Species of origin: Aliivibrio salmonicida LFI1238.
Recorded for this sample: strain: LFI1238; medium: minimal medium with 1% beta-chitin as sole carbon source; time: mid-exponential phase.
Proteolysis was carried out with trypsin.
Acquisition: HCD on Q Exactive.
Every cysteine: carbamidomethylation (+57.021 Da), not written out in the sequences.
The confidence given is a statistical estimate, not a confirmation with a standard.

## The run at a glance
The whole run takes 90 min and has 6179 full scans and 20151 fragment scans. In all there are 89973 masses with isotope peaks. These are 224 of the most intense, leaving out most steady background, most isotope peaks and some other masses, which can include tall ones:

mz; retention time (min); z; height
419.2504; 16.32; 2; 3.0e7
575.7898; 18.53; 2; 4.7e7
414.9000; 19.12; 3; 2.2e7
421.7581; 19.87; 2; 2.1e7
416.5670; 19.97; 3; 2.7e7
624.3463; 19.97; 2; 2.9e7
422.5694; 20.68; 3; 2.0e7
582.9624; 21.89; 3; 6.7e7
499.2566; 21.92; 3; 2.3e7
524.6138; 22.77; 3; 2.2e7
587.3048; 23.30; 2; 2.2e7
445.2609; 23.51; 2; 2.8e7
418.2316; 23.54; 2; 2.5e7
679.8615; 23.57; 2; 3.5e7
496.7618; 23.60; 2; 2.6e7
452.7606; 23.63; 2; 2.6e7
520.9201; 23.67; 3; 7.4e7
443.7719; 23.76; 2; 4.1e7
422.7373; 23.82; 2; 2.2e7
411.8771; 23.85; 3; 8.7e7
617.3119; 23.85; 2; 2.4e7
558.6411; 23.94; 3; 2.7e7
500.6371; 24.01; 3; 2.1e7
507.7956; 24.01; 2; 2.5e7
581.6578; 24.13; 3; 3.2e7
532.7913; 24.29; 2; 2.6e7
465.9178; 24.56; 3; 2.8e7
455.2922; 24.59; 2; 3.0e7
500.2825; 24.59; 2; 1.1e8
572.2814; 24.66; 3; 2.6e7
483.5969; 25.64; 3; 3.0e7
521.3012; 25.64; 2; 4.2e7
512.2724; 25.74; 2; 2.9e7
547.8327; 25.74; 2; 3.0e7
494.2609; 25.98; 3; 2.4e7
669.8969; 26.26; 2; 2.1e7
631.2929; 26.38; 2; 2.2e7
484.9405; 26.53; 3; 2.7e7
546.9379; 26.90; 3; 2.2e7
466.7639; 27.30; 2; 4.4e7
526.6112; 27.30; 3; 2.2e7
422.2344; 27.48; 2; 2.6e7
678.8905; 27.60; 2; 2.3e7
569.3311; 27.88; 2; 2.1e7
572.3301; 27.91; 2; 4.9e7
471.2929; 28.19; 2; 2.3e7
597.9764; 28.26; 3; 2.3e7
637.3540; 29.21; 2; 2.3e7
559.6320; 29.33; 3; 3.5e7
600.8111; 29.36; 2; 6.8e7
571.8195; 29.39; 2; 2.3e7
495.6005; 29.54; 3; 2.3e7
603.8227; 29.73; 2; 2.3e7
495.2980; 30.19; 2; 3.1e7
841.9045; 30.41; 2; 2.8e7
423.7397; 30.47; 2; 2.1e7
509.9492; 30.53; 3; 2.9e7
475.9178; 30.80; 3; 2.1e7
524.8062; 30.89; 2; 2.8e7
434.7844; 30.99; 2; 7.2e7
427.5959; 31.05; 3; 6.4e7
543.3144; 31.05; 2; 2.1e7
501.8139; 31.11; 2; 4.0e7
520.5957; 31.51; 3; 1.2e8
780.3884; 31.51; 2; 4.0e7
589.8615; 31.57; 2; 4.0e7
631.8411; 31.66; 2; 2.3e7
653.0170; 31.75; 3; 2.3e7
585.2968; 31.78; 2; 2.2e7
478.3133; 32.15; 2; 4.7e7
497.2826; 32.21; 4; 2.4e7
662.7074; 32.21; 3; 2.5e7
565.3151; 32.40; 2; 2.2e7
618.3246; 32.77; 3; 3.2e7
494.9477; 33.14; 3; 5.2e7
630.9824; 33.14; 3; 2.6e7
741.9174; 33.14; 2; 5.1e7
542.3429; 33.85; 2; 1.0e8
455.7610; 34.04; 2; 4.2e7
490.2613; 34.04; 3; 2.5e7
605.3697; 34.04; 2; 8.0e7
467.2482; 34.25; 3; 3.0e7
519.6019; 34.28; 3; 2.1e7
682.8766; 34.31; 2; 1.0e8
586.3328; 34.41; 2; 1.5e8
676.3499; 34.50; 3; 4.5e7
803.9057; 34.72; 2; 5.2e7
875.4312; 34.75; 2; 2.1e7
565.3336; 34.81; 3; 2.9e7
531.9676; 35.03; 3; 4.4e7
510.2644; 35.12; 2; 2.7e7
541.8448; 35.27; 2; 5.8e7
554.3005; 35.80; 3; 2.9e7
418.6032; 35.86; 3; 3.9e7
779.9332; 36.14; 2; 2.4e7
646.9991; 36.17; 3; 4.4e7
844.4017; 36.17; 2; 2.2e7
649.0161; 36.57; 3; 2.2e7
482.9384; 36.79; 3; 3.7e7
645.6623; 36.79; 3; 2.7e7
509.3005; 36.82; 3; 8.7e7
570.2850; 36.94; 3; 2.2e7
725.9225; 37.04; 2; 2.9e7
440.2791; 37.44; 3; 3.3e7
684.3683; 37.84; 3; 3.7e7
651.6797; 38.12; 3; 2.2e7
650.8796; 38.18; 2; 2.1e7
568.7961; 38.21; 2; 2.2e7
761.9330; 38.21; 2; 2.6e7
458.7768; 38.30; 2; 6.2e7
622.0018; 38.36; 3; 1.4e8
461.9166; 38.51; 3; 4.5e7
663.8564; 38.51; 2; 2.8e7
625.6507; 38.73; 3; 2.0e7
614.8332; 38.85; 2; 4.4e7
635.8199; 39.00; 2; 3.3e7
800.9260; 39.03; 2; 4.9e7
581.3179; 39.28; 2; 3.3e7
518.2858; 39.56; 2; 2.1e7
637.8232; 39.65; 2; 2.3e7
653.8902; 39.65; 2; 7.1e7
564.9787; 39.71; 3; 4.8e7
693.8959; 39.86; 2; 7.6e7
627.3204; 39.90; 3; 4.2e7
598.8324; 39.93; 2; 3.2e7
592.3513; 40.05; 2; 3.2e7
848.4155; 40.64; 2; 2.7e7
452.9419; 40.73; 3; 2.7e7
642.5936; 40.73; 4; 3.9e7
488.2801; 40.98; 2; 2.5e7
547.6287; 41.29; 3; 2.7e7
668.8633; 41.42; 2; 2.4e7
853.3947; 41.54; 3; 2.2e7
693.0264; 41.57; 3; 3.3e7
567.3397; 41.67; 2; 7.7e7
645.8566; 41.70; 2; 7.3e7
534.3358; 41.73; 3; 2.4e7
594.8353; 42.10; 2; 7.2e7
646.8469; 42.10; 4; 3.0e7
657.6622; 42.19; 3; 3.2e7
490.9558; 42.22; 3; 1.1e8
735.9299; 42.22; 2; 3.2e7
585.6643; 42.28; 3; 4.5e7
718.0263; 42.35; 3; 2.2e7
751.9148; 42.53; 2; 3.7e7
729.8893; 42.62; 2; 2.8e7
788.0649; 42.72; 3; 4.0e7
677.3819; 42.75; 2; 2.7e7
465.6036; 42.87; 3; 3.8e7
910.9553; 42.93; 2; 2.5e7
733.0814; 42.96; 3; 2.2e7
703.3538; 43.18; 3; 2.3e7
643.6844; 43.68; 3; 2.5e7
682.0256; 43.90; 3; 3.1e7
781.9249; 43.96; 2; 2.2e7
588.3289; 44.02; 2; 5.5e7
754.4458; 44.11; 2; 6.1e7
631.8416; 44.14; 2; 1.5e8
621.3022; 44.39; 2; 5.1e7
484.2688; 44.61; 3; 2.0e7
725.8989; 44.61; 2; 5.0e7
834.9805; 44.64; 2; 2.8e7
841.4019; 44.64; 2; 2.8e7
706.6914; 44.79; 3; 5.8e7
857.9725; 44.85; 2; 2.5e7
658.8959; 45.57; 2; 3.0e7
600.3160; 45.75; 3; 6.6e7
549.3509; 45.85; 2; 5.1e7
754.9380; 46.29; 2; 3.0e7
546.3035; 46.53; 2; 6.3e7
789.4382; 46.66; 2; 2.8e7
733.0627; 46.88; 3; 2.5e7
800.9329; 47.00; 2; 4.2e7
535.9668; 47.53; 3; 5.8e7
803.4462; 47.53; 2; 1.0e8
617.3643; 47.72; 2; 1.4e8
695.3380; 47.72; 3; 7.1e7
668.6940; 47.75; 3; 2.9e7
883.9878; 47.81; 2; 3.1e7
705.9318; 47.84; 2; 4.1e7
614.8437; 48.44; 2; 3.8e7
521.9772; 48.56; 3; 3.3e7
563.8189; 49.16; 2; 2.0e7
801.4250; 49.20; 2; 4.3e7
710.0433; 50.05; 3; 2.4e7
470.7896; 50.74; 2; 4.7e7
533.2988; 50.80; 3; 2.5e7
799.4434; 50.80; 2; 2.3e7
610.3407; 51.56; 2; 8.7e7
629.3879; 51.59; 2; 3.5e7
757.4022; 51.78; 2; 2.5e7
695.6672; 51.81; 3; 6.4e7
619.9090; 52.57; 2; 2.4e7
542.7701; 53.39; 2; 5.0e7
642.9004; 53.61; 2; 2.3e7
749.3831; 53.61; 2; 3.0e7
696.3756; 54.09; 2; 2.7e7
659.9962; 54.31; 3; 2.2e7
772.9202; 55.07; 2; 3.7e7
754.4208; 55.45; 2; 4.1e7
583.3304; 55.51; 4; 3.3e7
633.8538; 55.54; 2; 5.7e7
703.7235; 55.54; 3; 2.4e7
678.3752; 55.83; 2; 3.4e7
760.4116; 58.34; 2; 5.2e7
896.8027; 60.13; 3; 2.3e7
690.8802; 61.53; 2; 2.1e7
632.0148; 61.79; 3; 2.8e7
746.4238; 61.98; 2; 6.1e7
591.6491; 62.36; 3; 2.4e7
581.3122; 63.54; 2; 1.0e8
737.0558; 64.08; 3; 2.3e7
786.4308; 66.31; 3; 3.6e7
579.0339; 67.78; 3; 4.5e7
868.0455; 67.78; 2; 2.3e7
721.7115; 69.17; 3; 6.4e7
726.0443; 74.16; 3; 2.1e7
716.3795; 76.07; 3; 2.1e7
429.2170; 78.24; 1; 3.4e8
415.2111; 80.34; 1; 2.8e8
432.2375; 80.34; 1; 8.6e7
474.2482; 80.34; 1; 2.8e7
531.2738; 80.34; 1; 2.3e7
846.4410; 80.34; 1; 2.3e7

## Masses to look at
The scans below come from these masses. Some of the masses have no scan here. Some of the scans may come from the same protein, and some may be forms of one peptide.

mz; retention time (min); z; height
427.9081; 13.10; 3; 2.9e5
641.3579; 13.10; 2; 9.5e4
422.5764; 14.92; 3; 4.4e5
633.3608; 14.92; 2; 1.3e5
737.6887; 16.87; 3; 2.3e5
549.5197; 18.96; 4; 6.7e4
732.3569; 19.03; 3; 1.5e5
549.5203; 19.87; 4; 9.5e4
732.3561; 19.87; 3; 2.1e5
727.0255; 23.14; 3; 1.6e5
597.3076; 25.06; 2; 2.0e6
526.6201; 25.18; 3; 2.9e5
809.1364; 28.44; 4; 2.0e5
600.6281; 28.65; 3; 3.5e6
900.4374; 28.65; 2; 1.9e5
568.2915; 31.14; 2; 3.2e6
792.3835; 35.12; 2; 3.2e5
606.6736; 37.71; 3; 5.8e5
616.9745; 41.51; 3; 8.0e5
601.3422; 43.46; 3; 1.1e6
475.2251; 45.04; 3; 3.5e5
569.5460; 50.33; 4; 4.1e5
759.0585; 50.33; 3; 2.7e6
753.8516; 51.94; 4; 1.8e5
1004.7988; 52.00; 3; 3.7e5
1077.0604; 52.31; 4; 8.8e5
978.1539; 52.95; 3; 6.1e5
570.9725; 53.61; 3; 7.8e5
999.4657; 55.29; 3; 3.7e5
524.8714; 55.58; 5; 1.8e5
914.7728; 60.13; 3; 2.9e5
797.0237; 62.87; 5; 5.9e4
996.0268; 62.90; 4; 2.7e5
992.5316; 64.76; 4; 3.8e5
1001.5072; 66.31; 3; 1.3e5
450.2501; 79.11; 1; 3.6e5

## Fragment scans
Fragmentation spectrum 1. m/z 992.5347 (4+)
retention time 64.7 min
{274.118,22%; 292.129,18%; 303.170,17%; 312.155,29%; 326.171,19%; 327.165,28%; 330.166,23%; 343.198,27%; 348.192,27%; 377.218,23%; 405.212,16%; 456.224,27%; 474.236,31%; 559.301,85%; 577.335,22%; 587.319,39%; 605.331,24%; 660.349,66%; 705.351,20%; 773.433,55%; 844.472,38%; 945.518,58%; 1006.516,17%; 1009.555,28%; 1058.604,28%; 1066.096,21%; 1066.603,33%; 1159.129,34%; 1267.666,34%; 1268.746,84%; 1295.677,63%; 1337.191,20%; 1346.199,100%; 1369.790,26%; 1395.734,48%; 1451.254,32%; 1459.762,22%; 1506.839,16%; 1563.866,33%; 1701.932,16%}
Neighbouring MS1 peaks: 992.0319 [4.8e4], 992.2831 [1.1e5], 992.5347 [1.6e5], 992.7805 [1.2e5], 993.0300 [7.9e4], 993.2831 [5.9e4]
Top hit: SLFSGLVETIQVTGSEGELGIFHGHTPLLTAITPGMVR selected as M+2, probability 98%
From: ATP synthase epsilon chain (atpC, B6EHG3)
Labelled peaks:
274.118 → int(FSG-H2O)
292.129 → int(FSG)
312.155 → int(VET-H2O)
330.166 → int(VET)
343.198 → int(TIQ)
348.192 → b3
405.212 → int(LFSG)
474.236 → b5-H2O
559.301 → y5
577.335 → a6
587.319 → b6-H2O
605.331 → b6
660.349 → y6
773.433 → y7
844.472 → y8
945.518 → y9
1009.555 → y19^2+
1058.604 → y10
1066.096 → y20^2+
1066.603 → y20^2+ iso1
1159.129 → y22^2+
1268.746 → y12
1295.677 → y25^2+
1337.191 → y26-H2O^2+
1346.199 → y26^2+
1369.790 → y13
1395.734 → y27^2+
1451.254 → y28-NH3^2+
1459.762 → y28^2+
1506.839 → y14
1563.866 → y15

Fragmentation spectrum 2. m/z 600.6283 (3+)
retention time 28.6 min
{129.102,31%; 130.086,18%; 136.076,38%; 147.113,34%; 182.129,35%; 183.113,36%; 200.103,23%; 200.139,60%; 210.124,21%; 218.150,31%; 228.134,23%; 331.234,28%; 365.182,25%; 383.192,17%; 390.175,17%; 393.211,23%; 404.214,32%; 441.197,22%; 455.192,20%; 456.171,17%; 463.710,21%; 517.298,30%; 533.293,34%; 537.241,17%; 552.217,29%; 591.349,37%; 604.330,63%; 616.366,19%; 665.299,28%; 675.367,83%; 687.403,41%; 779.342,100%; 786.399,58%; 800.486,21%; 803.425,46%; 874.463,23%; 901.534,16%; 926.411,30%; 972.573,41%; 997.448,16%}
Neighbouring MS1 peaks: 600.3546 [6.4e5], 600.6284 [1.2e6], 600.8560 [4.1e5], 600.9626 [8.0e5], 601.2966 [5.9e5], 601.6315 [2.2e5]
Top hit: NQHGDINFAQAASDLAK, probability 99%
From: ATP synthase epsilon chain (atpC, B6EHG3)
Labelled peaks:
129.102 → y1-H2O
130.086 → y1-NH3
147.113 → y1
200.103 → int(AQ)
200.139 → y2-H2O
218.150 → y2
331.234 → y3
390.175 → b7^2+
393.211 → y8-H2O^2+
455.192 → b8-NH3^2+
463.710 → b8^2+
533.293 → y5
552.217 → b5
604.330 → y6
665.299 → b6
675.367 → y7
779.342 → b7
786.399 → y8-NH3
803.425 → y8
874.463 → y9
926.411 → b8
997.448 → b9
Further peaks fit a co-eluting peptide: QVATLAVIGAEK (2+, m/z 600.35): b2 228.134, y4 404.214, y5 517.298, y6 616.366, y7 687.403, y8 800.486, y9 901.534, y10 972.573

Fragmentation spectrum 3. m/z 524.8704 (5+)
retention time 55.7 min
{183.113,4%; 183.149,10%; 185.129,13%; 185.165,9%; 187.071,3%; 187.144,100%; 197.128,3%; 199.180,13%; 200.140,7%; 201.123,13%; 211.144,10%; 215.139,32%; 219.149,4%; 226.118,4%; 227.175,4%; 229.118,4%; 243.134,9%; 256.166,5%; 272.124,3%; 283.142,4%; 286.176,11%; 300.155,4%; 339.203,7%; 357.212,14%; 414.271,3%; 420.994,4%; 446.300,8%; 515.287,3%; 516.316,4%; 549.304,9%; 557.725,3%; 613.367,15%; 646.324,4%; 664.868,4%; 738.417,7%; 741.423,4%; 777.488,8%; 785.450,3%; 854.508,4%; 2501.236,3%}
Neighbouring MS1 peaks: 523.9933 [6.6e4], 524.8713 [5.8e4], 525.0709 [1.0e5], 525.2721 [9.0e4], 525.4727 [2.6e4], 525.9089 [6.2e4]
Top hit: unknown

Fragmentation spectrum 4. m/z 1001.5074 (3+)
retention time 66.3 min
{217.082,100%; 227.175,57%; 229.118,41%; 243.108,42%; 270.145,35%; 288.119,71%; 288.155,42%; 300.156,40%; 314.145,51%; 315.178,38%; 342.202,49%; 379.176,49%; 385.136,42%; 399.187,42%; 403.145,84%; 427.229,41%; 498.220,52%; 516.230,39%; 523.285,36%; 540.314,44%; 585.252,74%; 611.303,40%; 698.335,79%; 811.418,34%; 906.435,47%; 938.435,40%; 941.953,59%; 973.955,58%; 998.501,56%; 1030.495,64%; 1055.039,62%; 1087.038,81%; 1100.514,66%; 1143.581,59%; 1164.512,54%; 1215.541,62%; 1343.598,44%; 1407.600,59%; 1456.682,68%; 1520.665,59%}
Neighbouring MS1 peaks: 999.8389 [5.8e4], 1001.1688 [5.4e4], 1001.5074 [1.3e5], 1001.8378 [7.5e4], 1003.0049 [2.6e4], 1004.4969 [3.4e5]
Top hit: SISEADLLLIANQIIQDHENYLEGM[+15.9949]R selected as M+1, probability 90%
From: Protein YciN (VSAL_I1162, B6EJI4)
Labelled peaks:
270.145 → b3-H2O
288.119 → int(SEA)
288.155 → b3
300.156 → int(ADL)
314.145 → int(ANQ)
315.178 → y3-CH4SO
342.202 → int(DLL)
379.176 → y3
399.187 → b4-H2O
403.145 → int(SEAD)
427.229 → int(IANQ)
585.252 → b6-H2O
698.335 → b7-H2O
811.418 → b8-H2O
906.435 → y15-CH4SO^2+
938.435 → y15^2+
941.953 → y16-CH4SO^2+
973.955 → y16^2+
998.501 → y17-CH4SO^2+
1030.495 → y17^2+
1055.039 → y18-CH4SO^2+
1087.038 → y18^2+
1100.514 → y9-CH4SO
1143.581 → y19^2+
1164.512 → y9
1215.541 → y10-CH4SO
1343.598 → y11-CH4SO
1407.600 → y11
1456.682 → y12-CH4SO

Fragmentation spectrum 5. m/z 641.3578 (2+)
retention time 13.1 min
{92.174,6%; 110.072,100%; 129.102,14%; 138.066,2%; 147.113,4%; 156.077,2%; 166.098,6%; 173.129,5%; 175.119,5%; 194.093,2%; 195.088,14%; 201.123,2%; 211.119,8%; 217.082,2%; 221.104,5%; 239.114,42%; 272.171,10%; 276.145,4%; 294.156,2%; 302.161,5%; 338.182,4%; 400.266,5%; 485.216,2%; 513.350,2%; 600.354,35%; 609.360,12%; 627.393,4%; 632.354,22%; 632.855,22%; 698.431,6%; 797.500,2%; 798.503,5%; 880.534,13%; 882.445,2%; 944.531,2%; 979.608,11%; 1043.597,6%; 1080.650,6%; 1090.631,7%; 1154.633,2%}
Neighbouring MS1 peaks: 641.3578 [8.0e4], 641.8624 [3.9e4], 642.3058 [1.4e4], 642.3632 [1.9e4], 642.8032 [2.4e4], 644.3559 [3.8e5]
Top hit: HTVM[+15.9949]VANLKPR, probability 99%
From: Methionine--tRNA ligase (metG, B6EIY5)
Labelled peaks:
110.072 → immonium H
173.129 → int(TV-CO)
175.119 → y1
201.123 → int(TV)
211.119 → a2
221.104 → b2-H2O
239.114 → b2
272.171 → y2
338.182 → b3
400.266 → y3
485.216 → b4
513.350 → y4
609.360 → p-CH4SO^2+
627.393 → y5
632.354 → p-H2O^2+
632.855 → p-H2O^2+ iso1
698.431 → y6
797.500 → y7
880.534 → y8-CH4SO
882.445 → b8
944.531 → y8
979.608 → y9-CH4SO
1043.597 → y9
1080.650 → y10-CH4SO

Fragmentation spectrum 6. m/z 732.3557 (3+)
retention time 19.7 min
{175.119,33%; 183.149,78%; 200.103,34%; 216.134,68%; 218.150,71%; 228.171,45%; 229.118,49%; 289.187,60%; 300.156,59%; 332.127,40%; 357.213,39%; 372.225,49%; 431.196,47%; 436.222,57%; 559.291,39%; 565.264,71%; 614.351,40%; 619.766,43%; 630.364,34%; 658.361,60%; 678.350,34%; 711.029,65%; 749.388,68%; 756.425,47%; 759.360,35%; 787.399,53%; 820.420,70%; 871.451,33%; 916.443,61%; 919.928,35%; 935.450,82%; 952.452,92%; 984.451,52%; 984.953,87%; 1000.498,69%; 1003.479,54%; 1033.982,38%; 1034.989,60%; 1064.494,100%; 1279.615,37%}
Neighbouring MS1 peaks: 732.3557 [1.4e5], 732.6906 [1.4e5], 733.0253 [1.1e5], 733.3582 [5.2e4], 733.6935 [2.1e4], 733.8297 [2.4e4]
Top hit: KVEAMVEESKEDAAIEM[+15.9949]AAK, probability 99%
From: Methionine--tRNA ligase (metG, B6EIY5)
Labelled peaks:
216.134 → int(SK)
218.150 → y2
228.171 → b2
229.118 → int(VE)
289.187 → y3
300.156 → int(VEA)
332.127 → int(EAM)
357.213 → b3
372.225 → y4-CH4SO
431.196 → int(VEAM)
436.222 → y4
559.291 → b5
565.264 → y5
614.351 → y6-CH4SO
630.364 → a6
658.361 → b6
678.350 → y6
711.029 → p-CH4SO^3+
749.388 → y7
756.425 → y8-CH4SO
759.360 → b14^2+
787.399 → b7
820.420 → y8
871.451 → y9-CH4SO
916.443 → b8
919.928 → y17^2+
935.450 → y9
952.452 → y18-CH4SO^2+
984.451 → y18^2+
984.953 → y18^2+ iso1
1000.498 → y10-CH4SO
1003.479 → b9
1033.982 → y19^2+
1064.494 → y10
1279.615 → y12

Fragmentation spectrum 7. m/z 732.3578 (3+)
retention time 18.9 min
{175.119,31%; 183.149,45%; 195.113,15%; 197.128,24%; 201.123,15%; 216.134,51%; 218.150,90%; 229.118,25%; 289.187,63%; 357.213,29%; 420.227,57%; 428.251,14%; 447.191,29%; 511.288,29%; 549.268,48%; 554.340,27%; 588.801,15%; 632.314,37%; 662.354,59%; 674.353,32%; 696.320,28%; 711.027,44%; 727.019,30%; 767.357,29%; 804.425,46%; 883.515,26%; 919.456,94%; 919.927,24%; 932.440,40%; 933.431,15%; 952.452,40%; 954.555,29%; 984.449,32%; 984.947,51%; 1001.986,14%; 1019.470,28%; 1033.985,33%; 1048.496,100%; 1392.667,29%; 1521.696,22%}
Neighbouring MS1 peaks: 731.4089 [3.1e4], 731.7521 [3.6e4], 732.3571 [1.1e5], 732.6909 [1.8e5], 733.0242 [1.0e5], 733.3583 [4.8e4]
Same precursor as scan 6. A modification may sit on another residue here, which would move the fragments between the two sites. Recurring here: that scan's b3, y2, y3, y17^2+, y18^2+ and y19^2+.
Top hit: KVEAM[+15.9949]VEESKEDAAIEMAAK, probability 99%
From: Methionine--tRNA ligase (metG, B6EIY5)
Labelled peaks:
201.123 → y2-NH3
216.134 → int(SK)
218.150 → y2
229.118 → int(VE)
289.187 → y3
357.213 → b3
420.227 → y4
428.251 → b4
447.191 → int(VEAM[+15.9949])
511.288 → b5-CH4SO
549.268 → y5
588.801 → y11^2+
632.314 → y12^2+
662.354 → y6
674.353 → b6
696.320 → b12^2+
711.027 → p-CH4SO^3+
767.357 → b14^2+
804.425 → y8
919.456 → y9
919.927 → y17^2+
932.440 → b8
952.452 → y18-CH4SO^2+
984.449 → y18^2+
984.947 → y18^2+ iso1
1001.986 → y19-CH4SO^2+
1019.470 → b9
1033.985 → y19^2+
1048.496 → y10
1392.667 → y13
1521.696 → y14

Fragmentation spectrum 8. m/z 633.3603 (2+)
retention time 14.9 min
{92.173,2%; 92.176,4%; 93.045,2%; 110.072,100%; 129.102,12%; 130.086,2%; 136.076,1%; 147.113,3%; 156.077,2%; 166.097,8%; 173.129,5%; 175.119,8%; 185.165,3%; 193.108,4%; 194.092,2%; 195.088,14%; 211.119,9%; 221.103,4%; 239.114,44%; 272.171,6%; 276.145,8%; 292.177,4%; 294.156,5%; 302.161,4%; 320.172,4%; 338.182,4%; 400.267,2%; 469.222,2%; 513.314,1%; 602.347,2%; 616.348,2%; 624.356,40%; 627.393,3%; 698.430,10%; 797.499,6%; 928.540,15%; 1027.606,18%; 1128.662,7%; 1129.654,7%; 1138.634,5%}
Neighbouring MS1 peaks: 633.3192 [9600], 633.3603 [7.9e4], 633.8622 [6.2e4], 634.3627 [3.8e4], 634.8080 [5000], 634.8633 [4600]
Against scan 5, the neutral mass is about 15.99 Da lighter. Shared peaks include that scan's b2, b3, y1, y2, y3, y5, y6 and y7. Moved by the same mass: scan 5's b4 to 469.222, y8 to 928.540, y9 to 1027.606.
Top hit: HTVMVANLKPR, probability 99%
From: Methionine--tRNA ligase (metG, B6EIY5)
Labelled peaks:
110.072 → immonium H
175.119 → y1
211.119 → a2
221.103 → b2-H2O
239.114 → b2
272.171 → y2
320.172 → b6^2+
338.182 → b3
400.267 → y3
469.222 → b4
624.356 → p-H2O^2+
627.393 → y5
698.430 → y6
797.499 → y7
928.540 → y8
1027.606 → y9
1128.662 → y10

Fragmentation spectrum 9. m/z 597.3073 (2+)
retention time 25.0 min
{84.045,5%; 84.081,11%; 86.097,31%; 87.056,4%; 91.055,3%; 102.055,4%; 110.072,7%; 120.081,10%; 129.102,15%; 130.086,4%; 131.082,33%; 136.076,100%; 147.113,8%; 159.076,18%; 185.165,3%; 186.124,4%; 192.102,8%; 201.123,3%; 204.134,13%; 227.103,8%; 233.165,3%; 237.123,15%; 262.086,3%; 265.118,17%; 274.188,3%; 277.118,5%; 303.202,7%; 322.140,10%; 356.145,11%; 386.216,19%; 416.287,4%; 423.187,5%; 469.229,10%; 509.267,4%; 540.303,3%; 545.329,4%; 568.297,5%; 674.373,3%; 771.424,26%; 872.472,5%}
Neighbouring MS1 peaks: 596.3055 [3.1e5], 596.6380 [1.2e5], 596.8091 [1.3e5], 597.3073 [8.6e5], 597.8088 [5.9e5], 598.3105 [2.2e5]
Top hit: SAYTPEELVGK, probability 99%
From: Methionine--tRNA ligase (metG, B6EIY5)
Labelled peaks:
84.045 → immonium E-H2O
84.081 → immonium K-NH3
86.097 → immonium L/I
102.055 → immonium E
129.102 → y1-H2O
130.086 → y1-NH3
131.082 → a2
136.076 → immonium Y
147.113 → y1
159.076 → b2
186.124 → y2-H2O
204.134 → y2
227.103 → int(PE)
237.123 → int(YT-CO)
265.118 → int(YT)
303.202 → y3
322.140 → b3
356.145 → int(PEE)
386.216 → y7^2+
416.287 → y4
423.187 → b4
469.229 → int(PEEL)
509.267 → y9-H2O^2+
545.329 → y5
568.297 → int(PEELV)
674.373 → y6
771.424 → y7
872.472 → y8

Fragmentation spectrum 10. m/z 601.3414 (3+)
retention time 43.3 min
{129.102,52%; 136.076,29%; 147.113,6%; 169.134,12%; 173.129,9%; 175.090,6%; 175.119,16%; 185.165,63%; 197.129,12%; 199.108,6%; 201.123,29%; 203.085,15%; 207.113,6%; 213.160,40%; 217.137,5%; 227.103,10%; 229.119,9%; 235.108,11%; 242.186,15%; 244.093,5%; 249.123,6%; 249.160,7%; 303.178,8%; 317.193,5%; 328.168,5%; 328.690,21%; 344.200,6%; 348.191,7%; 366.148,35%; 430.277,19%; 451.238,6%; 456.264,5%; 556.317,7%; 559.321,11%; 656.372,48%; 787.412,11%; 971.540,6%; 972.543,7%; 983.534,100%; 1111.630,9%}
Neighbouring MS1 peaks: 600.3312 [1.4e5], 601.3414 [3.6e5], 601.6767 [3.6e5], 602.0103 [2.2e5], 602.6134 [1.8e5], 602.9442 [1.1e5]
Top hit: VLMAYLKPVMPELAAR, probability 99%
From: Methionine--tRNA ligase (metG, B6EIY5)
Labelled peaks:
136.076 → immonium Y
169.134 → int(PV-CO)
175.090 → int(MA-CO)
175.119 → y1
185.165 → a2
197.129 → int(PV)
199.108 → int(PE-CO)
203.085 → int(MA)
207.113 → int(AY-CO)
213.160 → b2
227.103 → int(PE)
235.108 → int(AY)
242.186 → int(LK)
317.193 → y3
328.168 → int(PVM)
328.690 → y6^2+
344.200 → b3
348.191 → int(AYL)
366.148 → int(MAY)
430.277 → y4
456.264 → int(KPVM)
556.317 → y10^2+
559.321 → y5
656.372 → y6
787.412 → y7
983.534 → y9
1111.630 → y10

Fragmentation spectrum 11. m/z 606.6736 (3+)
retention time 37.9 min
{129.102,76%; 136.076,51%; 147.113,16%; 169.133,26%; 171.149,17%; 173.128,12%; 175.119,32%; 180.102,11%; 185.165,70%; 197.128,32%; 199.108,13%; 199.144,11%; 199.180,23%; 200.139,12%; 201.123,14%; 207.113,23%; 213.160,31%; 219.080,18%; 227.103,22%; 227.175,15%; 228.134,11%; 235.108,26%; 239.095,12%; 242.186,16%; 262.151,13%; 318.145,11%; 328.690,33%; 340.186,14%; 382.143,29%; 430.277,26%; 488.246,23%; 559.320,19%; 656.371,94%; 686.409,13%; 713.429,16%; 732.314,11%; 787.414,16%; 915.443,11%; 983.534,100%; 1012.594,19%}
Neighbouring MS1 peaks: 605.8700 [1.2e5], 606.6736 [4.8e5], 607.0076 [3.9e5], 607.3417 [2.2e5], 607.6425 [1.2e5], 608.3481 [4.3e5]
Against scan 10, the neutral mass is about 16.00 Da heavier. Recurring here: scan 10's b2, y1, y4, y5, y6, y6^2+, y7 and y9.
Top hit: VLM[+15.9949]AYLKPVMPELAAR, probability 90%
From: Methionine--tRNA ligase (metG, B6EIY5)
Labelled peaks:
136.076 → immonium Y
169.133 → int(PV-CO)
175.119 → y1
185.165 → a2
197.128 → int(PV)
199.108 → int(PE-CO)
207.113 → int(AY-CO)
213.160 → b2
219.080 → int(M[+15.9949]A)
227.103 → int(PE)
235.108 → int(AY)
242.186 → int(LK)
328.690 → y6^2+
340.186 → int(PEL)
382.143 → int(M[+15.9949]AY)
430.277 → y4
559.320 → y5
656.371 → y6
787.414 → y7
983.534 → y9

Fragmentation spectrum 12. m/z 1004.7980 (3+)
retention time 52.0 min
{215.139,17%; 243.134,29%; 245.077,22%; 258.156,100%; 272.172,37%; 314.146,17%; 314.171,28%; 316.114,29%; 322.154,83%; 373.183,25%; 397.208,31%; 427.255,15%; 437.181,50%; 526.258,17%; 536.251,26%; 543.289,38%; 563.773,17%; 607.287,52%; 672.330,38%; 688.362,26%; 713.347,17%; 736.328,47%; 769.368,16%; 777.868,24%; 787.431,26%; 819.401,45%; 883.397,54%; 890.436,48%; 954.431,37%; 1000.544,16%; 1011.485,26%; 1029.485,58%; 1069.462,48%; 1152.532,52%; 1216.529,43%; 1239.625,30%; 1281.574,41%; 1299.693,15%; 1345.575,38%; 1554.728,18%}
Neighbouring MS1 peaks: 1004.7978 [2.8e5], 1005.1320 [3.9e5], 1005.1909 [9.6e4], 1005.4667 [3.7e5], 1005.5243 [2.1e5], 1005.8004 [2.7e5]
Top hit: ANQTELDKEPIADEIEFDAFEAVDM[+15.9949]R, probability 99%
From: Methionine--tRNA ligase (metG, B6EIY5)
Labelled peaks:
215.139 → int(EL-CO)
243.134 → int(EL)
245.077 → int(DE)
258.156 → y2-CH4SO
314.146 → b3
316.114 → int(ADE)
322.154 → y2
373.183 → y3-CH4SO
397.208 → int(PIAD)
437.181 → y3
536.251 → y4
543.289 → y5-CH4SO
563.773 → b10^2+
607.287 → y5
672.330 → y6-CH4SO
713.347 → b13^2+
736.328 → y6
777.868 → b14^2+
819.401 → y7-CH4SO
883.397 → y7
890.436 → y8-CH4SO
954.431 → y8
1029.485 → b9
1069.462 → y9
1152.532 → y10-CH4SO
1216.529 → y10
1239.625 → b11
1281.574 → y11-CH4SO
1345.575 → y11
1554.728 → b14

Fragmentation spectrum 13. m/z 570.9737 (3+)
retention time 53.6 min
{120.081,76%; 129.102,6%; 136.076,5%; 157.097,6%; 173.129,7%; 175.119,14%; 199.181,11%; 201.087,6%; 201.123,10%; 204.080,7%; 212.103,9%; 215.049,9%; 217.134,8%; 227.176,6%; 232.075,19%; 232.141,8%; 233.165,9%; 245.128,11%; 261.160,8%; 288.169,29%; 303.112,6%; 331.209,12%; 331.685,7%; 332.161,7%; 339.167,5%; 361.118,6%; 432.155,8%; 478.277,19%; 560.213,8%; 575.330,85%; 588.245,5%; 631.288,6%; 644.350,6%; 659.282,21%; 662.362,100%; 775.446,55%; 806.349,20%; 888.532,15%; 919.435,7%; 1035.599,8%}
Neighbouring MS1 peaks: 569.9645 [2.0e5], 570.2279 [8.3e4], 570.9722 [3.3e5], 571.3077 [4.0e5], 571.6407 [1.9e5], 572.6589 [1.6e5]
Top hit: no reliable match

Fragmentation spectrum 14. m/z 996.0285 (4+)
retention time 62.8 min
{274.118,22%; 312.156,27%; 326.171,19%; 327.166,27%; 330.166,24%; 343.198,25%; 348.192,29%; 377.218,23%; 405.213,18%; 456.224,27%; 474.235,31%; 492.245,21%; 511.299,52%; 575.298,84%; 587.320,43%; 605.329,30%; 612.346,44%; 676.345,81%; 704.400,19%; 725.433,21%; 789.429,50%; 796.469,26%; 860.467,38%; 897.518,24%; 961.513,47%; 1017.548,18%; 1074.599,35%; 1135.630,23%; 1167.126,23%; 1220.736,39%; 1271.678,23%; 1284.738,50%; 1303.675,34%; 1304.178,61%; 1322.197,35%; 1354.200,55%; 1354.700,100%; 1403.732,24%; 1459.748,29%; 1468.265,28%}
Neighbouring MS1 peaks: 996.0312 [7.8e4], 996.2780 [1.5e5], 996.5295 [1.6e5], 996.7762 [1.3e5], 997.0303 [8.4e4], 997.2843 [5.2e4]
Top hit: SLFSGLVETIQVTGSEGELGIFHGHTPLLTAITPGM[+15.9949]VR, probability 90%
From: ATP synthase epsilon chain (atpC, B6EHG3)
Labelled peaks:
330.166 → y6-NH3^2+
343.198 → int(TIQ)
348.192 → b3
405.213 → int(LFSG)
474.235 → b5-H2O
492.245 → b5
511.299 → y5-CH4SO
575.298 → y5
587.320 → b6-H2O
605.329 → b6
612.346 → y6-CH4SO
676.345 → y6
704.400 → b7
725.433 → y7-CH4SO
789.429 → y7
796.469 → y8-CH4SO
860.467 → y8
897.518 → y9-CH4SO
961.513 → y9
1017.548 → y19^2+
1074.599 → y10
1167.126 → y22^2+
1220.736 → y12-CH4SO
1271.678 → y25-CH4SO^2+
1284.738 → y12
1303.675 → y25^2+
1304.178 → y25^2+ iso1
1322.197 → y26-CH4SO^2+
1354.200 → y26^2+
1354.700 → y26^2+ iso1
1403.732 → y27^2+

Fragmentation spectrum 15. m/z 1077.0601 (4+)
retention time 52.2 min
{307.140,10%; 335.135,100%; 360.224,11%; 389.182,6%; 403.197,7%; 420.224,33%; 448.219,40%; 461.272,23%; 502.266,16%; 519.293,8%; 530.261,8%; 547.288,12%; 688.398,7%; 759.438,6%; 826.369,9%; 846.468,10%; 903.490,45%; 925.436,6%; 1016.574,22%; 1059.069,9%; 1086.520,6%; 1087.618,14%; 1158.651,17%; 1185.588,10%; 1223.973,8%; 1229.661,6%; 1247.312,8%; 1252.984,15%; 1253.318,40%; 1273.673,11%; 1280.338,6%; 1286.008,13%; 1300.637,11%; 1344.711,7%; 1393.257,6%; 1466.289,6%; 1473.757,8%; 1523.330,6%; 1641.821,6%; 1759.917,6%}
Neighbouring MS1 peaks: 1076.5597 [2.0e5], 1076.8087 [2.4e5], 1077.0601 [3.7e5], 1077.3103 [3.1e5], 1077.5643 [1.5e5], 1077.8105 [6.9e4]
Top hit: no peptide assigned

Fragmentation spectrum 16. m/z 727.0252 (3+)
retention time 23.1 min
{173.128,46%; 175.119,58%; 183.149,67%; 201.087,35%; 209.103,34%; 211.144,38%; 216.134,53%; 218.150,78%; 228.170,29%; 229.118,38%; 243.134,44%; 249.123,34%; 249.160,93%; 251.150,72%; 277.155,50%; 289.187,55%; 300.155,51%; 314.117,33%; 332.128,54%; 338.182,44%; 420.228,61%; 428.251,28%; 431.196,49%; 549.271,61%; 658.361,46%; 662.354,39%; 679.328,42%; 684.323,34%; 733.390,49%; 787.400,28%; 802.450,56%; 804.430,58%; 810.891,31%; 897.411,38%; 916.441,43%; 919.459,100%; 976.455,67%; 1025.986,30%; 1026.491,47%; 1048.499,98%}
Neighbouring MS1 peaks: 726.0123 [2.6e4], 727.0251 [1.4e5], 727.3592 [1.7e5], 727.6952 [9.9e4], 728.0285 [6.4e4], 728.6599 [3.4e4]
Relative to scan 6, this peptide measures about 15.99 Da lighter. Shared peaks include scan 6's b2, b6, b7, b8, y2 and y3. Moved by the same mass: that scan's y4 to 420.228, y5 to 549.271, y6 to 662.354, y7 to 733.390, y8 to 804.430.
Top hit: KVEAMVEESKEDAAIEMAAK, probability 99%
From: Methionine--tRNA ligase (metG, B6EIY5)
Labelled peaks:
201.087 → int(EA)
211.144 → b2-NH3
216.134 → int(SK)
218.150 → y2
228.170 → b2
229.118 → int(VE)
243.134 → int(IE)
289.187 → y3
300.155 → int(VEA)
314.117 → int(EAM-H2O)
332.128 → int(EAM)
420.228 → y4
428.251 → b4
431.196 → int(VEAM)
549.271 → y5
658.361 → b6
662.354 → y6
679.328 → b12-H2O^2+
684.323 → y19^3+
733.390 → y7
787.400 → b7
804.430 → y8
810.891 → y15^2+
916.441 → b8
919.459 → y9
976.455 → y18^2+
1025.986 → y19^2+
1026.491 → y19^2+ iso1
1048.499 → y10

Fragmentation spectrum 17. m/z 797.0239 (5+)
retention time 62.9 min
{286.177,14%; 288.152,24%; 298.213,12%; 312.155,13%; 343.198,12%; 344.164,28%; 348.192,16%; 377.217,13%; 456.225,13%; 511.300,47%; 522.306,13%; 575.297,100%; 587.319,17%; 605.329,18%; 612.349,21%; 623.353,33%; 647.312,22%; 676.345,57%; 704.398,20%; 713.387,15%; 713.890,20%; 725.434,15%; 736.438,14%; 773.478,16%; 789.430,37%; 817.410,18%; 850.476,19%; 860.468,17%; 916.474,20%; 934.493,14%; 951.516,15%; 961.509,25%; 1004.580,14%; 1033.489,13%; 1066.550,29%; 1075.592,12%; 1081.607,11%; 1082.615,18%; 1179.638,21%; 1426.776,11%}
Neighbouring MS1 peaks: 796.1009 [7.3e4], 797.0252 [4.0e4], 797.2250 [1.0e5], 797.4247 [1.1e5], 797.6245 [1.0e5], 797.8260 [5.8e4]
Same neutral mass as scan 14, at another charge and at about the same time. Shared peaks include scan 14's b3, b6, b7, y5, y6, y7, y8 and y9.
Top hit: SLFSGLVETIQVTGSEGELGIFHGHTPLLTAITPGM[+15.9949]VR, probability 60%
From: ATP synthase epsilon chain (atpC, B6EHG3), if the peptide is right
Labelled peaks:
286.177 → int(LTA)
288.152 → y5^2+
343.198 → int(TIQ)
348.192 → b3
511.300 → y5-CH4SO
575.297 → y5
587.319 → b6-H2O
605.329 → b6
612.349 → y6-CH4SO
676.345 → y6
704.398 → b7
725.434 → y7-CH4SO
789.430 → y7
860.468 → y8
916.474 → b9-H2O
934.493 → b9
961.509 → y9

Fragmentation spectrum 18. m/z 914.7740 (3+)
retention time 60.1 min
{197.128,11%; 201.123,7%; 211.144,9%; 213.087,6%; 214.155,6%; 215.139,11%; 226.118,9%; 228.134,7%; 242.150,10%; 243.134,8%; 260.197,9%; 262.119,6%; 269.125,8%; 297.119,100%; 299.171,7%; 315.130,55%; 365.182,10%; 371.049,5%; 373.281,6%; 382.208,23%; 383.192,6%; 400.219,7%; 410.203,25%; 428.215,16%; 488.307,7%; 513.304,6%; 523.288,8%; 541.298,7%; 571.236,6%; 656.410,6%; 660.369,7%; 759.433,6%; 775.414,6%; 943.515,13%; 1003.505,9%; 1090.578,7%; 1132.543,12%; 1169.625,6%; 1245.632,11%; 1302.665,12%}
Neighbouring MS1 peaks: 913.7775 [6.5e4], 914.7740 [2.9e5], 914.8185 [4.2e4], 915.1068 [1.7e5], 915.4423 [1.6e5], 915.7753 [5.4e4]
Top hit: no reliable match

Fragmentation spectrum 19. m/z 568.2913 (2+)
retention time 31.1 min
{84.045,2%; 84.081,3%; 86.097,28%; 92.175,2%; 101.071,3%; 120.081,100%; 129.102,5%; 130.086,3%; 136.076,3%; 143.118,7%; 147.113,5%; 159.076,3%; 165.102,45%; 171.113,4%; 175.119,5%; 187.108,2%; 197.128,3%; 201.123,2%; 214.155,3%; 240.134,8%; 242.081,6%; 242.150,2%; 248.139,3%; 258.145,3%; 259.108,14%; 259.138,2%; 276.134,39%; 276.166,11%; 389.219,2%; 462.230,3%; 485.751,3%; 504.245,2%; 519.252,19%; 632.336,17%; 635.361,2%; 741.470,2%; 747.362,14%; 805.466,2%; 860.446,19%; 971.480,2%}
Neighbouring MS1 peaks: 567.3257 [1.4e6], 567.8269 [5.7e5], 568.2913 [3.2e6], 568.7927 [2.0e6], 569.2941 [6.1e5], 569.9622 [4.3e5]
Top hit: FQLDIGGETR, probability 99%
From: Methionine--tRNA ligase (metG, B6EIY5)
Labelled peaks:
84.045 → immonium E-H2O
86.097 → immonium L/I
101.071 → immonium Q
120.081 → immonium F
143.118 → int(IG-CO)
171.113 → int(IG)
175.119 → y1
214.155 → int(QL-CO)
242.150 → int(QL)
248.139 → a2
259.108 → b2-NH3
259.138 → y2-NH3
276.134 → b2
276.166 → y2
389.219 → b3
462.230 → y4
485.751 → y9-H2O^2+
504.245 → b4
519.252 → y5
632.336 → y6
747.362 → y7
860.446 → y8
971.480 → y9-NH3

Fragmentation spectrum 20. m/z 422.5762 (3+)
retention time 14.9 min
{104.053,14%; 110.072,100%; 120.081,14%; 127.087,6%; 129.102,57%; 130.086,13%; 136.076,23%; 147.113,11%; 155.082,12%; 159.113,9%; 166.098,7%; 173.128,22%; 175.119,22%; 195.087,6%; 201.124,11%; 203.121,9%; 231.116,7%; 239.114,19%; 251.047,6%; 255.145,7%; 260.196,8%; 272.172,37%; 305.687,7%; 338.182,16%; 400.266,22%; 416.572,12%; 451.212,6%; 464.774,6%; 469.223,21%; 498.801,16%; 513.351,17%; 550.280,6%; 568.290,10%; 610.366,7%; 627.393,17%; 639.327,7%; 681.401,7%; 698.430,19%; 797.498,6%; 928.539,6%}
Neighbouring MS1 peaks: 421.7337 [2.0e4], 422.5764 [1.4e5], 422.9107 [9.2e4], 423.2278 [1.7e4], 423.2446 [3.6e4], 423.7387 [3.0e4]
Same neutral mass as scan 8, in a different charge state and at about the same time. Recurring here: scan 8's b4, y1, y2, y3, y5, y6, y7 and y8.
Top hit: HTVMVANLKPR, probability 99%
From: Methionine--tRNA ligase (metG, B6EIY5)
Labelled peaks:
104.053 → immonium M
110.072 → immonium H
173.128 → int(TV-CO)
175.119 → y1
201.124 → int(TV)
203.121 → int(VM-CO)
231.116 → int(VM)
239.114 → b2
255.145 → y2-NH3
272.172 → y2
305.687 → y5-NH3^2+
338.182 → b3
400.266 → y3
416.572 → p-H2O^3+
451.212 → b4-H2O
464.774 → y8^2+
469.223 → b4
513.351 → y4
550.280 → b5-H2O
568.290 → b5
610.366 → y5-NH3
627.393 → y5
639.327 → b6
681.401 → y6-NH3
698.430 → y6
797.498 → y7
928.539 → y8

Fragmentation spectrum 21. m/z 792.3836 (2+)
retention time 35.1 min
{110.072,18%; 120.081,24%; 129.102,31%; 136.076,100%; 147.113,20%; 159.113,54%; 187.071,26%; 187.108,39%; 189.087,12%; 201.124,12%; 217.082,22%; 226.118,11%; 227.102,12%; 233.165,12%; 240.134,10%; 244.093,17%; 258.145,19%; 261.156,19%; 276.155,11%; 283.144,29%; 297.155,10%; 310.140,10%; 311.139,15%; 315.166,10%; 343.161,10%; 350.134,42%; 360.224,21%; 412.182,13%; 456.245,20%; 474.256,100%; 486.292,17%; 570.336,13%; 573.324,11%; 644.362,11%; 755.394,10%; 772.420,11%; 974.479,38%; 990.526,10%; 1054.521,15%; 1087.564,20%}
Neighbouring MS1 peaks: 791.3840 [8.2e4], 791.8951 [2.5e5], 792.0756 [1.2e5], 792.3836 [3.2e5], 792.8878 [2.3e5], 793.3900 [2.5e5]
Top hit: GEYFLSDQGLPTEK, probability 99%
From: Protein YciN (VSAL_I1162, B6EJI4)
Labelled peaks:
120.081 → immonium F
129.102 → y1-H2O
136.076 → immonium Y
147.113 → y1
187.071 → b2
201.124 → int(LS)
244.093 → int(DQ)
258.145 → y2-H2O
276.155 → y2
283.144 → int(YF-CO)
311.139 → int(YF)
350.134 → b3
456.245 → y4-H2O
474.256 → y4
644.362 → y6
755.394 → y7-NH3
772.420 → y7
974.479 → y9
1087.564 → y10

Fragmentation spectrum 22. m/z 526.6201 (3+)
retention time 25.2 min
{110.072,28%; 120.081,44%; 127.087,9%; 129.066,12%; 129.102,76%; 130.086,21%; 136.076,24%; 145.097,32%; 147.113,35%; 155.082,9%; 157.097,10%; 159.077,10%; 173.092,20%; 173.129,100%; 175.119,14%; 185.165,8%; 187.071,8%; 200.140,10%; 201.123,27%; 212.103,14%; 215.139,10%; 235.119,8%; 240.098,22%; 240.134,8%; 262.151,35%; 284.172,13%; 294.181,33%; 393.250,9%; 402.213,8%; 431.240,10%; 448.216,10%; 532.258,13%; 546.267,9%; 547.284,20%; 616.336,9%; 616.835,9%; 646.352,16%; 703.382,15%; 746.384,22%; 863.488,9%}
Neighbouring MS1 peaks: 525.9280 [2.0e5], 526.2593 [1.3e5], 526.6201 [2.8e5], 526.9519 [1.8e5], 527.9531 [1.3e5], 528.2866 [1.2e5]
Top hit: ATGVEEKEEVLVFK, probability 90%
From: Protein YciN (VSAL_I1162, B6EJI4)
Labelled peaks:
120.081 → immonium F
129.102 → y1-H2O
130.086 → y1-NH3
145.097 → a2
147.113 → y1
155.082 → b2-H2O
173.092 → b2
212.103 → b3-H2O
294.181 → y2
393.250 → y3
616.336 → y10-H2O^2+
616.835 → y10-H2O^2+ iso1
703.382 → y12^2+
863.488 → y7

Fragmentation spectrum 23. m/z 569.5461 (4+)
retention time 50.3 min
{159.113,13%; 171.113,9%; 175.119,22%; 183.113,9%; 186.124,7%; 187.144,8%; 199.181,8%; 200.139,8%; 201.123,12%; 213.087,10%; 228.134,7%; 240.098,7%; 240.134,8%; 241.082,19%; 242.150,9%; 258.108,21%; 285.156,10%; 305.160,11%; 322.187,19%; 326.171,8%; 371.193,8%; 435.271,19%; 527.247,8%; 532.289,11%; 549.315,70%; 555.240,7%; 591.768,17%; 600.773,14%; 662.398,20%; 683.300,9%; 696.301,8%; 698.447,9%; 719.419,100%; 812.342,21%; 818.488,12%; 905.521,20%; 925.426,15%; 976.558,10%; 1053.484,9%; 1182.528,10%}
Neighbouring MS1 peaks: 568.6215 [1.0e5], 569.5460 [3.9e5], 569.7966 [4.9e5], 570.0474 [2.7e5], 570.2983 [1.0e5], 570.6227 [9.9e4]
Top hit: EEGKEQELQEVASVGINLFR, probability 99%
From: Methionine--tRNA ligase (metG, B6EIY5)
Labelled peaks:
171.113 → int(VA)
175.119 → y1
186.124 → int(GK)
200.139 → int(IN-CO)
228.134 → int(IN)
240.098 → int(EQ-H2O)
241.082 → b2-H2O
242.150 → int(LQ)
258.108 → int(EQ)
285.156 → int(GIN)
305.160 → y2-NH3
322.187 → y2
371.193 → int(QEL)
435.271 → y3
527.247 → b9-H2O^2+
532.289 → y4-NH3
549.315 → y4
555.240 → b5-H2O
591.768 → b10-H2O^2+
600.773 → b10^2+
662.398 → y5
683.300 → b6-H2O
719.419 → y6
812.342 → b7-H2O
818.488 → y7
905.521 → y8
925.426 → b8-H2O
976.558 → y9
1053.484 → b9-H2O
1182.528 → b10-H2O

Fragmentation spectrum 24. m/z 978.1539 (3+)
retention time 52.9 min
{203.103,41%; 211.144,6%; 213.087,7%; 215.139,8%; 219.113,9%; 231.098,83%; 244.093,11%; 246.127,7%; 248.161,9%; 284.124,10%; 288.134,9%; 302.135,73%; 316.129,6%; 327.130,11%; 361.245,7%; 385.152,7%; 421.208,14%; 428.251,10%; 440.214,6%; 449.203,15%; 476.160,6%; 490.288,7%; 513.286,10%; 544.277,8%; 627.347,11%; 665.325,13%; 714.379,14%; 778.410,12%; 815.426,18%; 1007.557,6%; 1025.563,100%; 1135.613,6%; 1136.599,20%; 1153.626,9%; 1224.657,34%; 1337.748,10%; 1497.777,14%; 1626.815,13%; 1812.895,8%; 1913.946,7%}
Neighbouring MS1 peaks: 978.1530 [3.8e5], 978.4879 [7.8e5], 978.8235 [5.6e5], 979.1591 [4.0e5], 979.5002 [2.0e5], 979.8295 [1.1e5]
Top hit: TEAFLNETLTWECIAQPLTSHEITK, probability 99%
From: Methionine--tRNA ligase (metG, B6EIY5)
Labelled peaks:
203.103 → a2
211.144 → int(PL)
213.087 → b2-H2O
215.139 → int(TL)
219.113 → int(AF)
231.098 → b2
244.093 → int(NE)
248.161 → y2
284.124 → b3-H2O
288.134 → int(TW)
302.135 → b3
316.129 → int(WE)
361.245 → y3
421.208 → a4
449.203 → b4
476.160 → int(WEC)
490.288 → y4
513.286 → y9^2+
544.277 → b5-H2O
627.347 → y5
665.325 → int(PLTSHE)
714.379 → y6
815.426 → y7
1007.557 → y9-H2O
1025.563 → y9
1135.613 → y10-H2O
1136.599 → y10-NH3
1153.626 → y10
1224.657 → y11
1337.748 → y12
1497.777 → y13
1626.815 → y14
1812.895 → y15
1913.946 → y16

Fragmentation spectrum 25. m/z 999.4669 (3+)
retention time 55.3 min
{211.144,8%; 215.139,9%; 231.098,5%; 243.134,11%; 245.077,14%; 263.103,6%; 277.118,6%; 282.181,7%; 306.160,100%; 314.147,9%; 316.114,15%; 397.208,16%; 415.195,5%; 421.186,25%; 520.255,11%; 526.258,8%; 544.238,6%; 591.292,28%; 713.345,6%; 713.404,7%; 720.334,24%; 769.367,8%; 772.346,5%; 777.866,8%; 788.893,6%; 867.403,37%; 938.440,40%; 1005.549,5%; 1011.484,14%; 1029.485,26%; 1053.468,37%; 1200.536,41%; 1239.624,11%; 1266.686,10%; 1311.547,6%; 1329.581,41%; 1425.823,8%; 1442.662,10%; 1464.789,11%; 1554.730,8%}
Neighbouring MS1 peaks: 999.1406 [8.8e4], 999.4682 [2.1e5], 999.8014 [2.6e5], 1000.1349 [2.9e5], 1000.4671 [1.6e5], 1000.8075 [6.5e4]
Relative to scan 12, the neutral mass is about 15.99 Da lighter. The peaks in common include scan 12's b3, b9, b11, b13^2+, b14 and b14^2+. Shifted by that mass: scan 12's y2 to 306.160, y3 to 421.186, y4 to 520.255, y5 to 591.292, y6 to 720.334.
Top hit: ANQTELDKEPIADEIEFDAFEAVDMR, probability 99%
From: Methionine--tRNA ligase (metG, B6EIY5)
Labelled peaks:
211.144 → int(PI)
215.139 → int(EL-CO)
231.098 → int(TE)
243.134 → int(EL)
245.077 → int(DE)
263.103 → int(FD)
277.118 → int(EF)
282.181 → int(PIA)
306.160 → y2
314.147 → b3
316.114 → int(ADE)
397.208 → int(PIAD)
415.195 → b4
421.186 → y3
520.255 → y4
544.238 → b5
591.292 → y5
713.345 → b13^2+
720.334 → y6
772.346 → b7
777.866 → b14^2+
867.403 → y7
938.440 → y8
1029.485 → b9
1053.468 → y9
1200.536 → y10
1239.624 → b11
1329.581 → y11
1442.662 → y12
1554.730 → b14

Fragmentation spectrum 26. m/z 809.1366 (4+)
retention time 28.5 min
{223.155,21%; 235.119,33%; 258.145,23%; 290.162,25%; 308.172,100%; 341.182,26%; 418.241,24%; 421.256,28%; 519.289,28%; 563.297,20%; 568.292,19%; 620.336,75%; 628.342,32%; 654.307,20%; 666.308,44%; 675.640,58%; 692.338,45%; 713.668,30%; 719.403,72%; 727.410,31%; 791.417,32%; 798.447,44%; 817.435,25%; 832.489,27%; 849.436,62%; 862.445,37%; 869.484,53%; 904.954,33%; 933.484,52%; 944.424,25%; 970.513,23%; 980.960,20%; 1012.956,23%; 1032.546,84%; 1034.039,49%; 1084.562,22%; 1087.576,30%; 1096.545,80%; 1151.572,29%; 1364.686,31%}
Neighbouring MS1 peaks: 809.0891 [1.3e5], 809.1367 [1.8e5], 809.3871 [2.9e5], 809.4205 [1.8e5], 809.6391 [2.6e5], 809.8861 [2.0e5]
Top hit: unassigned
Part of the spectrum fits: VGTTGAIQPHVNVGDM[+15.9949]IVTTGSVR (3+, m/z 809.09): b3 258.145, y4 418.241, y5 519.289, y6 620.336, y7 719.403, y8 832.489, y11 1151.572, y13 1364.686

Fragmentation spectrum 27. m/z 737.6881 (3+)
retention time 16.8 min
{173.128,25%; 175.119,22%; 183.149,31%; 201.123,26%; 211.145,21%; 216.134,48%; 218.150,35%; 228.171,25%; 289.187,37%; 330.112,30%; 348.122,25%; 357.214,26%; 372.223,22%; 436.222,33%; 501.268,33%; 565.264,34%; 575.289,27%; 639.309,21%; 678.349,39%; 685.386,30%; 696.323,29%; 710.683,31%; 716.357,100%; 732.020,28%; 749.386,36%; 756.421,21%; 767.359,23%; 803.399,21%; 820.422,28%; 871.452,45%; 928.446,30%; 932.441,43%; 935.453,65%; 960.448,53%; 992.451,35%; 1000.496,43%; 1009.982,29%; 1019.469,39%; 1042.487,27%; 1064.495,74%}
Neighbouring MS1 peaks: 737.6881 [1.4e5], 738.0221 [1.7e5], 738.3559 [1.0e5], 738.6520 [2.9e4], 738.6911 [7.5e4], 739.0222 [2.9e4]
Relative to scan 7, this peptide measures about 15.99 Da heavier. Recurring here: scan 7's b3, b8, b9, b12^2+, b14^2+, y2 and y3. Shifted by that mass: that scan's y4 to 436.222, y5 to 565.264, y6 to 678.349, y8 to 820.422, y9 to 935.453.
Top hit: KVEAM[+15.9949]VEESKEDAAIEM[+15.9949]AAK, probability 99%
From: Methionine--tRNA ligase (metG, B6EIY5)
Labelled peaks:
201.123 → y2-NH3
211.145 → b2-NH3
216.134 → int(SK)
218.150 → y2
228.171 → b2
289.187 → y3
330.112 → int(EAM[+15.9949]-H2O)
348.122 → int(EAM[+15.9949])
357.214 → b3
372.223 → y4-CH4SO
436.222 → y4
501.268 → y5-CH4SO
565.264 → y5
575.289 → b5
678.349 → y6
685.386 → y7-CH4SO
696.323 → b12^2+
716.357 → p-CH4SO^3+
732.020 → p-NH3^3+
749.386 → y7
756.421 → y8-CH4SO
767.359 → b14^2+
803.399 → b7
820.422 → y8
871.452 → y9-CH4SO
932.441 → b8
935.453 → y9
960.448 → y18-CH4SO^2+
992.451 → y18^2+
1000.496 → y10-CH4SO
1019.469 → b9
1064.495 → y10

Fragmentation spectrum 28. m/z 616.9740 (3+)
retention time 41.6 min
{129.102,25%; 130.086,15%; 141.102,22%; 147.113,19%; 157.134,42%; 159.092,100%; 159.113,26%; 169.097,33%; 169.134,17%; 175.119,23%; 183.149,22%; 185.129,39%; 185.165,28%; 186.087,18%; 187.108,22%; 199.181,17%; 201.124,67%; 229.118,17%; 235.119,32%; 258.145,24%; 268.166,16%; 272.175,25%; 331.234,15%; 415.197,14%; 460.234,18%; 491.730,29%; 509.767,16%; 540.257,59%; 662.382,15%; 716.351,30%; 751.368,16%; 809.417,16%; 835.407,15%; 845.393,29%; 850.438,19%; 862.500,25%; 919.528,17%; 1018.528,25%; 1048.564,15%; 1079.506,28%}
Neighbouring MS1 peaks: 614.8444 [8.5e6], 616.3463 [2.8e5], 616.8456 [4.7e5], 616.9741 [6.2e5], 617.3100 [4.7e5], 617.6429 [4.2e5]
Top hit: DLWILEPHEGAQPGMR, probability 99%
From: Methionine--tRNA ligase (metG, B6EIY5)
Labelled peaks:
159.092 → immonium W
175.119 → y1
201.124 → a2
229.118 → b2
415.197 → b3
460.234 → y4
491.730 → y9^2+
540.257 → y10^2+
716.351 → y7
845.393 → y8
1079.506 → y10

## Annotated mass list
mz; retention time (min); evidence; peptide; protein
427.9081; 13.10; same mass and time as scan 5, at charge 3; HTVM[+15.9949]VANLKPR; metG
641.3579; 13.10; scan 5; HTVM[+15.9949]VANLKPR; metG
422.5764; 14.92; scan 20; HTVMVANLKPR; metG
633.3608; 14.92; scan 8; HTVMVANLKPR; metG
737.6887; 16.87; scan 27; KVEAM[+15.9949]VEESKEDAAIEM[+15.9949]AAK; metG
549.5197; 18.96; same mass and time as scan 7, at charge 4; KVEAM[+15.9949]VEESKEDAAIEMAAK; metG
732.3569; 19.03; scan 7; KVEAM[+15.9949]VEESKEDAAIEMAAK; metG
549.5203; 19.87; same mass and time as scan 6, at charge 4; KVEAMVEESKEDAAIEM[+15.9949]AAK; metG
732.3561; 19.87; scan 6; KVEAMVEESKEDAAIEM[+15.9949]AAK; metG
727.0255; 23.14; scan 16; KVEAMVEESKEDAAIEMAAK; metG
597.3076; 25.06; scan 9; SAYTPEELVGK; metG
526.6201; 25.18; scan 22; ATGVEEKEEVLVFK; Protein YciN (B6EJI4)
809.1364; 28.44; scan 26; unknown; -
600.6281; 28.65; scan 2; NQHGDINFAQAASDLAK; atpC
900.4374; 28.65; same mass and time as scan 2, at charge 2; NQHGDINFAQAASDLAK; atpC
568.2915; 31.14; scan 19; FQLDIGGETR; metG
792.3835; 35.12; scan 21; GEYFLSDQGLPTEK; Protein YciN (B6EJI4)
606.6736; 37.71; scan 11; VLM[+15.9949]AYLKPVMPELAAR; metG
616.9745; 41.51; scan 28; DLWILEPHEGAQPGMR; metG
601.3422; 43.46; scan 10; VLMAYLKPVMPELAAR; metG
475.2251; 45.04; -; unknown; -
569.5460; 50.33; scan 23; EEGKEQELQEVASVGINLFR; metG
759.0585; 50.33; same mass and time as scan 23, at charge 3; EEGKEQELQEVASVGINLFR; metG
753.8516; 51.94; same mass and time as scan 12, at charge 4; ANQTELDKEPIADEIEFDAFEAVDM[+15.9949]R; metG
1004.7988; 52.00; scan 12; ANQTELDKEPIADEIEFDAFEAVDM[+15.9949]R; metG
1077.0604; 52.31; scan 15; unknown; -
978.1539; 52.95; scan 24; TEAFLNETLTWECIAQPLTSHEITK; metG
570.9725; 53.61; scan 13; unknown; -
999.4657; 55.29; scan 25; ANQTELDKEPIADEIEFDAFEAVDMR; metG
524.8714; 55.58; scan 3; unknown; -
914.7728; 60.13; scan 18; unknown; -
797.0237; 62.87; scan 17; SLFSGLVETIQVTGSEGELGIFHGHTPLLTAITPGM[+15.9949]VR (uncertain); atpC, if the peptide is right
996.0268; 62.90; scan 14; SLFSGLVETIQVTGSEGELGIFHGHTPLLTAITPGM[+15.9949]VR; atpC
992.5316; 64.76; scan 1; SLFSGLVETIQVTGSEGELGIFHGHTPLLTAITPGMVR selected as M+2; atpC
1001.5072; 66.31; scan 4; SISEADLLLIANQIIQDHENYLEGM[+15.9949]R selected as M+1; Protein YciN (B6EJI4)
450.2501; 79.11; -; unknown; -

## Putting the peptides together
- Scans 1, 2 and 14: 2 peptides of ATP synthase epsilon chain (atpC, B6EHG3). These scans cover residues 16-53 and 109-125 of its 140 residues. Scan 17 may belong here too.
- Scans 4, 21 and 22: 3 peptides of Protein YciN (VSAL_I1162, B6EJI4). These scans cover residues 6-59 of its 81 residues.
- Scans 5, 6, 7, 8, 9, 10, 11, 12, 16, 19, 20, 23, 24, 25, 27 and 28: 9 peptides of Methionine--tRNA ligase (metG, B6EIY5). These scans cover residues 466-526, 538-557, 567-592, 611-620, 628-649 and 669-684 of its 686 residues.